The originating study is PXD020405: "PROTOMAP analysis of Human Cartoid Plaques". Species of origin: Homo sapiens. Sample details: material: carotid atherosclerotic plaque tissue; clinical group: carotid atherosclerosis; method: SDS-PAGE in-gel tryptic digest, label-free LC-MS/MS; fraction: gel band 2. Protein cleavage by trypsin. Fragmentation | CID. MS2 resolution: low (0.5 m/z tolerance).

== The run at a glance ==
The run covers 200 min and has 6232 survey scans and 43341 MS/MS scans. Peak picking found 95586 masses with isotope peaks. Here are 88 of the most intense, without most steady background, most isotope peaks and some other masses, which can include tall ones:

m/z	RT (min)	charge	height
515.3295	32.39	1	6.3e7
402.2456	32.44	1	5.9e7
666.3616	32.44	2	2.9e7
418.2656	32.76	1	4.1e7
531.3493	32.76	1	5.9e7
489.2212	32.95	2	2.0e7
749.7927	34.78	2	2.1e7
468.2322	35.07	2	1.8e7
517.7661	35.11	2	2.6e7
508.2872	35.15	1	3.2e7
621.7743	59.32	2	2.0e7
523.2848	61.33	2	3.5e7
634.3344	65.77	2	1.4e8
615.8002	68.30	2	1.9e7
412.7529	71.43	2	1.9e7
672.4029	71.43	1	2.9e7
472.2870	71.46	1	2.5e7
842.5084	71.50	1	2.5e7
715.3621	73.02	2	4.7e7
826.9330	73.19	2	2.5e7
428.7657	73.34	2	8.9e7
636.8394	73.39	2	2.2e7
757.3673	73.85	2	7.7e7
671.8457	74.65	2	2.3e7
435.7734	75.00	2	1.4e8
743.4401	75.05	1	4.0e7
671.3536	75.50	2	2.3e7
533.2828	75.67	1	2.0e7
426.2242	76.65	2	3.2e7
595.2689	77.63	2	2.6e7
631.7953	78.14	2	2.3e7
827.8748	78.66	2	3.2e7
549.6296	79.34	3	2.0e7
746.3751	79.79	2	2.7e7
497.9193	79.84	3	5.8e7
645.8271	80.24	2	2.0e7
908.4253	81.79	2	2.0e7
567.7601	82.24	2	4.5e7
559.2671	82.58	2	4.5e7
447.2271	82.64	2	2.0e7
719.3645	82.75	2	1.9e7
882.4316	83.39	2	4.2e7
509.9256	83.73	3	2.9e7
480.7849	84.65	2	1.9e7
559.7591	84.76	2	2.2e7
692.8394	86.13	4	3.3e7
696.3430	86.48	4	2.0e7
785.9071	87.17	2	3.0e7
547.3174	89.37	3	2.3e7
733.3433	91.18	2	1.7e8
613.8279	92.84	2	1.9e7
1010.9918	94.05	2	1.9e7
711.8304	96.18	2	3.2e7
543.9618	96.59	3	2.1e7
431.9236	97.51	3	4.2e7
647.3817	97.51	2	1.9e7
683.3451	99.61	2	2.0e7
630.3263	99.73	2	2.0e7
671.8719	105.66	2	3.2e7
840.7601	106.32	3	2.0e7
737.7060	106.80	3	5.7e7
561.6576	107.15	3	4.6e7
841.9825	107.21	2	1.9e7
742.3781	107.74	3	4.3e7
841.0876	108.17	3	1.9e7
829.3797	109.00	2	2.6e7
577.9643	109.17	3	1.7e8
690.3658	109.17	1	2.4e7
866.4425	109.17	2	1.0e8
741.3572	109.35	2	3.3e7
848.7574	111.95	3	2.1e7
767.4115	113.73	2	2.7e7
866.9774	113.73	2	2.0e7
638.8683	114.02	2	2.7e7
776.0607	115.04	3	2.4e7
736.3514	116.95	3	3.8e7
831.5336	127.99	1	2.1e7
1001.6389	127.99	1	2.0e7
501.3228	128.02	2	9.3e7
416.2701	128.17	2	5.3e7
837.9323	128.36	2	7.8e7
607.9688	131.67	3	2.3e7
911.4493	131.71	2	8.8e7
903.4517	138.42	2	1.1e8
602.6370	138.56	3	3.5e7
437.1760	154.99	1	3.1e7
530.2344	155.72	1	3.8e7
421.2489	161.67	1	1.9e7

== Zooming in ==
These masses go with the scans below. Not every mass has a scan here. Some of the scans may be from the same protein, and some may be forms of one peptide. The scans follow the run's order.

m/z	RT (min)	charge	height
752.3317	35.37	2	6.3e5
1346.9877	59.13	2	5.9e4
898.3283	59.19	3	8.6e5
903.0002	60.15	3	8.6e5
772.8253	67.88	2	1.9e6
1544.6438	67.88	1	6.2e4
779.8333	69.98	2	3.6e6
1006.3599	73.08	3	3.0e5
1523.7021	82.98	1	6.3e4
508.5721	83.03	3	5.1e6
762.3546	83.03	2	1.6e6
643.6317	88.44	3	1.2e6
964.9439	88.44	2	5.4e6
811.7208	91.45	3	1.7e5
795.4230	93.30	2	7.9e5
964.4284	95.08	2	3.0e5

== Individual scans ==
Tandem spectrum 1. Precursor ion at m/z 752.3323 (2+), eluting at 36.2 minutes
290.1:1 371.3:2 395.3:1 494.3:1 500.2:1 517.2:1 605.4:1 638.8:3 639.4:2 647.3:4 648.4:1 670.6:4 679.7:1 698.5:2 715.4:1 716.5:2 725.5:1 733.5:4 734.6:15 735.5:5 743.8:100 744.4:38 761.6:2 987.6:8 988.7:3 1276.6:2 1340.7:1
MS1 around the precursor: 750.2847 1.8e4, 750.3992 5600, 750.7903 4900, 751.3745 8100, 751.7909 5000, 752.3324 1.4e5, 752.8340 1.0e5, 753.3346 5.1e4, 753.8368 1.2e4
Likeliest peptide: QVC[Carbamidomethyl]EPENPC[Carbamidomethyl]KDK, 90%
Annotated peaks: 743.8 is parent-H2O^2, 987.6 is y8, 647.3 is y5, 670.6 is b11-H2O^2, 988.7 is y8 iso1, 638.8 is y10^2, 1276.6 is y10, 648.4 is y5 iso1, 500.2 is b4-NH3

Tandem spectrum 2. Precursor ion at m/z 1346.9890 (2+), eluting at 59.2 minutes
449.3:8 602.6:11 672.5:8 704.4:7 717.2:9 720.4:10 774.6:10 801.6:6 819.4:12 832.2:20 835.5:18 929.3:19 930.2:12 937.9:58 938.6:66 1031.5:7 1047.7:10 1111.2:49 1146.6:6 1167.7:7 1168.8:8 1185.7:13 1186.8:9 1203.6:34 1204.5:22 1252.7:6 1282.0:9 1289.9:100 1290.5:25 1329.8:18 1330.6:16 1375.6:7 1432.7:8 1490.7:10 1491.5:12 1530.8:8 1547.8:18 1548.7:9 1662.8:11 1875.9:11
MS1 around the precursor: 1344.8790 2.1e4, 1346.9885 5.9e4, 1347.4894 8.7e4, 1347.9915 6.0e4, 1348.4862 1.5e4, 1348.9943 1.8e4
Likeliest peptide: DGQGDAC[Carbamidomethyl]DPDDDNDGVPDDRDNC[Carbamidomethyl]R, 99%
Annotated peaks: 1289.9 is y23^2, 937.9 is y16^2, 1111.2 is y19^2, 1203.6 is y10, 1204.5 is y10 iso1, 832.2 is y14^2, 1547.8 is y13, 835.5 is y6, 1185.7 is y10-H2O, 819.4 is b8, 1662.8 is y14, 774.6 is y13^2, 1490.7 is b14, 720.4 is y5, 1047.7 is y8, 1548.7 is y13 iso1, 717.2 is y12^2, 1186.8 is y10-H2O iso1, 1168.8 is y20^2, 449.3 is y3, 1530.8 is y13-NH3, 1432.7 is y12, 1031.5 is b10, 704.4 is b7, 1375.6 is b13, 1146.6 is y9, 801.6 is b8-H2O

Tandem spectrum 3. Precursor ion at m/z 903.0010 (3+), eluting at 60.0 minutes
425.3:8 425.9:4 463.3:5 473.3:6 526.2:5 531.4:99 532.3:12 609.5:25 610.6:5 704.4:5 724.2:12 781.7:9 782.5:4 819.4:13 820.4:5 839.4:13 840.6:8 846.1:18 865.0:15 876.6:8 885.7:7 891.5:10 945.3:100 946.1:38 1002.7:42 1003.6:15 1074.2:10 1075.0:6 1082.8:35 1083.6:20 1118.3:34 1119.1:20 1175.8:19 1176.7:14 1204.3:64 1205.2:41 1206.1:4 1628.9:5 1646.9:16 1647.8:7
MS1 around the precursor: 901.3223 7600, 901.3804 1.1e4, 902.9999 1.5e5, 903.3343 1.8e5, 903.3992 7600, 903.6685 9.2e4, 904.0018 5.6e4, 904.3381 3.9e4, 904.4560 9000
Likeliest peptide: DGQGDAC[Carbamidomethyl]DPDDDNDGVPDDR[Methyl]DNC[Carbamidomethyl]R, 30%; else DGQGDAC[Carbamidomethyl]DPDDDNDGVPDD[Methyl]RDNC[Carbamidomethyl]R, 20%; else DGQGDAC[Carbamidomethyl]DPDDDNDGVPDDRD[Methyl]NC[Carbamidomethyl]R, 20%; else DGQGDAC[Carbamidomethyl]DPDDDNDGVPD[Methyl]DRDNC[Carbamidomethyl]R, 10%
The site of the modification is ambiguous.
Annotated peaks under the best match: 945.3 is y16^2, 531.4 is y8^2, 1204.3 is y21^2, 1002.7 is y17^2, 1082.8 is y18^2, 1118.3 is y19^2, 609.5 is y10^2, 1175.8 is y20^2, 846.1 is y22^3, 865.0 is y23^3, 819.4 is b8, 724.2 is y12^2, 781.7 is y13^2, 425.3 is y6^2, 473.3 is b5, 820.4 is b8 iso1, 704.4 is b7, 526.2 is b6-H2O

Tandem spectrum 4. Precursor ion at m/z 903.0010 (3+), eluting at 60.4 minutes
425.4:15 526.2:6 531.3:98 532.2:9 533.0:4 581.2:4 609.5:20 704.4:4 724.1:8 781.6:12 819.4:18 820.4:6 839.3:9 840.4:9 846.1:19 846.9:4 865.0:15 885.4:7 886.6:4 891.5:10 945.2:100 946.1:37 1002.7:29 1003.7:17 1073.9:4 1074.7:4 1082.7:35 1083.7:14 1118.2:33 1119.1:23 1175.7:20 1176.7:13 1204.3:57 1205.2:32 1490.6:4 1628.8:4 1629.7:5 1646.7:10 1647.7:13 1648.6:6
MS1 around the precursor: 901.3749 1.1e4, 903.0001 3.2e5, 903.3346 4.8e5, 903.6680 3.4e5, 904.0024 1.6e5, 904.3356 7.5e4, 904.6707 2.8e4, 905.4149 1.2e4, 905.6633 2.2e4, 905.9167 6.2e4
Likeliest peptide: DGQGDAC[Carbamidomethyl]DPDDDNDGVPDDR[Methyl]DNC[Carbamidomethyl]R, 30%; else DGQGDAC[Carbamidomethyl]DPDDDNDGVPDD[Methyl]RDNC[Carbamidomethyl]R, 25%; else DGQGDAC[Carbamidomethyl]DPDDDNDGVPDDRD[Methyl]NC[Carbamidomethyl]R, 25%; else DGQGDAC[Carbamidomethyl]DPDDDNDGVPD[Methyl]DRDNC[Carbamidomethyl]R, 5%
The site of the modification is ambiguous.
Annotated peaks under the best match: 945.2 is y16^2, 531.3 is y8^2, 1204.3 is y21^2, 1082.7 is y18^2, 1118.2 is y19^2, 1002.7 is y17^2, 609.5 is y10^2, 1175.7 is y20^2, 846.1 is y22^3, 819.4 is b8, 865.0 is y23^3, 425.4 is y6^2, 1647.7 is b16 iso1, 781.6 is y13^2, 1646.7 is b16, 839.3 is y14^2, 724.1 is y12^2, 820.4 is b8 iso1, 526.2 is b6-H2O, 1629.7 is b16-NH3, 704.4 is b7, 1490.6 is b14

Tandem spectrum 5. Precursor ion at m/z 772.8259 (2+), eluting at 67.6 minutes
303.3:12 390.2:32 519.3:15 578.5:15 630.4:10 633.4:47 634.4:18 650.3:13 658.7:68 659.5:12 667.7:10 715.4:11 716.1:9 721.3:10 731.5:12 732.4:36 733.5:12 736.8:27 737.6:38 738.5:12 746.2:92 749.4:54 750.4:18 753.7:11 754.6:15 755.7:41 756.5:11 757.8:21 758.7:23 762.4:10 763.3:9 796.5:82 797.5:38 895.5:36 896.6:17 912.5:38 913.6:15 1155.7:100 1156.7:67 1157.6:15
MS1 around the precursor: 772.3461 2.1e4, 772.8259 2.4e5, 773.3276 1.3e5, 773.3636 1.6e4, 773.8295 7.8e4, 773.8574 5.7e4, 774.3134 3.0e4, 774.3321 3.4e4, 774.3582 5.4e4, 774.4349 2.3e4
Likeliest peptide: DNC[Carbamidomethyl]PYVYNTDQR, 99%
Annotated peaks: 1155.7 is y9, 796.5 is y6, 658.7 is y10^2, 1156.7 is y9 iso1, 749.4 is b6, 633.4 is y5, 797.5 is y6 iso1, 912.5 is b7, 895.5 is y7, 390.2 is b3, 750.4 is b6 iso1, 634.4 is y5 iso1, 896.6 is y7 iso1, 913.6 is b7 iso1, 519.3 is y4, 578.5 is y9^2, 650.3 is b5, 731.5 is b6-H2O, 303.3 is y2, 715.4 is y11^2

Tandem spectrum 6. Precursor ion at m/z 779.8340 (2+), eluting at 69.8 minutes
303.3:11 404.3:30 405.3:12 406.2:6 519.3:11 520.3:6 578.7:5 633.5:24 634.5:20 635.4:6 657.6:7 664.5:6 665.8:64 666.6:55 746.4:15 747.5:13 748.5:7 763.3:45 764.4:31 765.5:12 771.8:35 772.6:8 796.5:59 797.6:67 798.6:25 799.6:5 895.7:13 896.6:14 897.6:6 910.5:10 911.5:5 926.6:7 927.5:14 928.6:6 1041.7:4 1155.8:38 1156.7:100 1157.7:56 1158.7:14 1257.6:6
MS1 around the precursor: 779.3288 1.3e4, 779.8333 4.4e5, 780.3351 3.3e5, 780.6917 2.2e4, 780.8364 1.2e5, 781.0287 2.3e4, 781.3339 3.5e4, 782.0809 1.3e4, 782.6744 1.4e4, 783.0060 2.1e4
Likeliest peptide: no peptide assigned

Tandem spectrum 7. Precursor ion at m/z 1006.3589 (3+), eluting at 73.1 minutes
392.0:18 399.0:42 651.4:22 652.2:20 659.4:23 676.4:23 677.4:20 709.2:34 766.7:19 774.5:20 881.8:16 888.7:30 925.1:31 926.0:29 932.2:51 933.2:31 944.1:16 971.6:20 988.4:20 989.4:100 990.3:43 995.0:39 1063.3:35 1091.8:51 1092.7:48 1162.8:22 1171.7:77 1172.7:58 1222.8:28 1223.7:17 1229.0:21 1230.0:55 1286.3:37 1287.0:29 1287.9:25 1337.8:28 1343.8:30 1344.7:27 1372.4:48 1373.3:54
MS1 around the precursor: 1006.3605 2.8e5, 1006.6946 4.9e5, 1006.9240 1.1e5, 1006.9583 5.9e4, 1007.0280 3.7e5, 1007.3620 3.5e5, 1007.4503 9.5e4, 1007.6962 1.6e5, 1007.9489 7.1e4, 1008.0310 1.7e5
Likeliest peptide: C[Carbamidomethyl]NGDNDC[Carbamidomethyl]GDFSDEDDC[Carbamidomethyl]ESE[Methyl]PRPPC[Carbamidomethyl]R, 30%; else C[Carbamidomethyl]NGDNDC[Carbamidomethyl]GDFSDEDDC[Carbamidomethyl]ESEPR[Methyl]PPC[Carbamidomethyl]R, 25%; else C[Carbamidomethyl]NGDNDC[Carbamidomethyl]GDFSDEDDC[Carbamidomethyl]E[Methyl]SEPRPPC[Carbamidomethyl]R, 25%
The site of the modification is ambiguous.
Annotated peaks under the best match: 1171.7 is y19^2, 1091.8 is y18^2, 932.2 is y15^2, 1372.4 is y23^2, 1286.3 is y21^2, 1063.3 is y17^2, 709.2 is y17^3 or y11^2, 1343.8 is y22^2, 888.7 is y14^2, 676.4 is b6, 651.4 is y10^2, 1162.8 is y19-H2O^2 or y19-NH3^2, 1229.0 is y20^2, 766.7 is y12^2, 392.0 is y6^2

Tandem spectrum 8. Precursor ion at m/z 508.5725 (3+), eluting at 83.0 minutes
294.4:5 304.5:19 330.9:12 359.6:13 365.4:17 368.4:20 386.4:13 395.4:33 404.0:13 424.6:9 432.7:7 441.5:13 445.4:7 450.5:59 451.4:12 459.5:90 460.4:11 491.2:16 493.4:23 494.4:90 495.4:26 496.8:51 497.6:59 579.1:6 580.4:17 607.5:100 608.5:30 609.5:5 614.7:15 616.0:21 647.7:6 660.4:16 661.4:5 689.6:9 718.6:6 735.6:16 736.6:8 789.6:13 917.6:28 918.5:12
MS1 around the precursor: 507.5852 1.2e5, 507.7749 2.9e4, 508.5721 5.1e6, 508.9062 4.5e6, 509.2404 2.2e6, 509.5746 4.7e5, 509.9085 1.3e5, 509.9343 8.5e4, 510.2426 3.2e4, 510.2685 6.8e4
Likeliest peptide: TEHYEEQIEAFK, 99%
Annotated peaks: 607.5 is y5, 459.5 is b7^2, 494.4 is y4, 450.5 is b7-H2O^2, 497.6 is y8^2, 395.4 is b6^2, 608.5 is y5 iso1, 917.6 is b7, 495.4 is y4 iso1, 616.0 is b10^2, 368.4 is y6^2 or b3, 304.5 is y5^2, 365.4 is y3, 580.4 is b9^2, 735.6 is y6, 660.4 is b5, 789.6 is b6, 386.4 is b6-H2O^2, 330.9 is b5^2, 918.5 is b7 iso1, 689.6 is b11^2, 736.6 is y6 iso1, 432.7 is y7^2, 718.6 is y6-NH3, 647.7 is y10^2, 579.1 is y9^2, 661.4 is b5 iso1, 294.4 is y2

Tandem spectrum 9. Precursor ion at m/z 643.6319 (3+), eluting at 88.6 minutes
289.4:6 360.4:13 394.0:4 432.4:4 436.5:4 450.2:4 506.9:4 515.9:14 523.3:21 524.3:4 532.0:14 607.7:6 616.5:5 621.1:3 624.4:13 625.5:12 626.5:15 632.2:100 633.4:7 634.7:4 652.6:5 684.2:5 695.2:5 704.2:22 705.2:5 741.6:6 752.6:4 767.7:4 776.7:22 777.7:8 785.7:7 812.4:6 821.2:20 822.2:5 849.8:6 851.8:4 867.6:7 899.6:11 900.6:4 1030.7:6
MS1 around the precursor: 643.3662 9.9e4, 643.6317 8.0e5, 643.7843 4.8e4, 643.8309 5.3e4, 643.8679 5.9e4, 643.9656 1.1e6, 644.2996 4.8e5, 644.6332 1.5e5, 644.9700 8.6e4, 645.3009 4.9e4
Likeliest peptide: QVMADSGPIYDQTYAGGR, 99%
Annotated peaks: 632.2 is b6, 776.7 is b14-H2O^2, 704.2 is b13^2, 523.3 is y5, 821.2 is b15^2, 515.9 is y9^2, 532.0 is b10^2, 360.4 is y4, 624.4 is y6, 899.6 is b9, 867.6 is y8, 289.4 is y3, 1030.7 is y9, 524.3 is y5 iso1, 900.6 is b9 iso1, 851.8 is y16^2, 752.6 is y7, 621.1 is y11^2

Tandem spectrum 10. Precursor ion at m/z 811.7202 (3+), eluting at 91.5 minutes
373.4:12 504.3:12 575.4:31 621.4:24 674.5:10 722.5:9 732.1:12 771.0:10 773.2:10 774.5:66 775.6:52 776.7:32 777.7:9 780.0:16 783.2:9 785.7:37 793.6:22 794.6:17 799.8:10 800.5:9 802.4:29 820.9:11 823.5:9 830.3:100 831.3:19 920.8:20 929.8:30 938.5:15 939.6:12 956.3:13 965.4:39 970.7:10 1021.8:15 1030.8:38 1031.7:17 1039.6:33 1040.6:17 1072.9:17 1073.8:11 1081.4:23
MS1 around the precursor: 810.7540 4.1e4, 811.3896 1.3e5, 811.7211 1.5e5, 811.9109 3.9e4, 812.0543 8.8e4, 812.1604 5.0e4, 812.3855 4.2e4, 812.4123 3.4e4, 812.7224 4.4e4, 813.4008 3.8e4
Likeliest peptide: RQEC[Carbamidomethyl]SIPVC[Carbamidomethyl]GQ[Deamidated]DQVTVAMTPR, 40%; else RQEC[Carbamidomethyl]SIPVC[Carbamidomethyl]GQDQ[Deamidated]VTVAMTPR, 35%; else RQEC[Carbamidomethyl]SIPVC[Carbamidomethyl]GQDQVTVAMTPR at M+1, 10%
Annotated peaks under the best match: 830.3 is b14^2, 774.5 is b6, 965.4 is b17^2, 1030.8 is b18^2, 575.4 is y5, 373.4 is y3, 504.3 is y4, 970.7 is b8, 674.5 is y6, 773.2 is y14-H2O^2

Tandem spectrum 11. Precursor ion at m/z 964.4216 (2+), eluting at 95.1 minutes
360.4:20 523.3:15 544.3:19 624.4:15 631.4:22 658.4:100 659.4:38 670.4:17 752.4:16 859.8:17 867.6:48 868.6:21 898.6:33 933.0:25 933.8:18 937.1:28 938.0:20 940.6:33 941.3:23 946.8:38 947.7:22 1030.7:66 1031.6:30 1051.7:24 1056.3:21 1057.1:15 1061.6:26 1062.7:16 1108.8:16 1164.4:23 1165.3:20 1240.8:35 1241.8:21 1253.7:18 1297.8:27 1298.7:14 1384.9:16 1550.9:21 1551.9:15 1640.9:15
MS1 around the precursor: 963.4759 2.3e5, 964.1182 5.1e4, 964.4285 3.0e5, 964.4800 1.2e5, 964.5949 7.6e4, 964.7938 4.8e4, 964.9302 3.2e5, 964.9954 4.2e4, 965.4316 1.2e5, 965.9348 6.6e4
Compared with scan 9, the neutral mass is about 1.05 Da lighter. The peaks in common include that scan's y4, y5, y6, y7, y8 and y9.
Likeliest peptide: [Gln->pyro-Glu]-QVM[Oxidation]ADSGPIYDQTYAGGR, 90%
Annotated peaks: 1030.7 is y9, 867.6 is y8, 1240.8 is y11, 898.6 is b9, 1031.6 is y9 iso1, 1297.8 is y12, 1061.6 is b10, 631.4 is b6, 868.6 is y8 iso1, 1241.8 is y11 iso1, 360.4 is y4, 544.3 is b5, 859.8 is y16^2, 670.4 is b7-H2O, 1062.7 is b10 iso1, 752.4 is y7, 1384.9 is y13, 624.4 is y6, 523.3 is y5, 1298.7 is y12 iso1

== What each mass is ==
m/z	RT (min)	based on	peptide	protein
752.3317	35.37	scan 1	QVC[Carbamidomethyl]EPENPC[Carbamidomethyl]KDK	THBS2
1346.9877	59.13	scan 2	DGQGDAC[Carbamidomethyl]DPDDDNDGVPDDRDNC[Carbamidomethyl]R	THBS2
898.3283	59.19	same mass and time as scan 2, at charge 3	DGQGDAC[Carbamidomethyl]DPDDDNDGVPDDRDNC[Carbamidomethyl]R	THBS2
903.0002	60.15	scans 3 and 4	DGQGDAC[Carbamidomethyl]DPDDDNDGVPDDR[Methyl]DNC[Carbamidomethyl]R (site uncertain)	THBS2
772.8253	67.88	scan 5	DNC[Carbamidomethyl]PYVYNTDQR	THBS2
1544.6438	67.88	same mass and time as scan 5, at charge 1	DNC[Carbamidomethyl]PYVYNTDQR	THBS2
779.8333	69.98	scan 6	unknown	-
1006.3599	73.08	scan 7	C[Carbamidomethyl]NGDNDC[Carbamidomethyl]GDFSDEDDC[Carbamidomethyl]ESE[Methyl]PRPPC[Carbamidomethyl]R (only a guess)	C9, if the peptide is right
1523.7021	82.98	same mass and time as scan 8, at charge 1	TEHYEEQIEAFK	C9
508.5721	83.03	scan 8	TEHYEEQIEAFK	C9
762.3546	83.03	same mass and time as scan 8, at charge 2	TEHYEEQIEAFK	C9
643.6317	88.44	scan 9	QVMADSGPIYDQTYAGGR	THBS2
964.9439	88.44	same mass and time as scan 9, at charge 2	QVMADSGPIYDQTYAGGR	THBS2
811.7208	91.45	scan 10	RQEC[Carbamidomethyl]SIPVC[Carbamidomethyl]GQ[Deamidated]DQVTVAMTPR (modification uncertain)	F2
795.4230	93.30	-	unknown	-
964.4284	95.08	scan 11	[Gln->pyro-Glu]-QVM[Oxidation]ADSGPIYDQTYAGGR	THBS2

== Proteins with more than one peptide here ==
- Scans 1, 2, 4, 5, 9 and 11: 4 peptides of Thrombospondin-2 (THBS2, P35442). These scans cover residues 644-655, 813-824, 890-913 and 1132-1149 of its 1172 residues. Scan 3 may belong here too.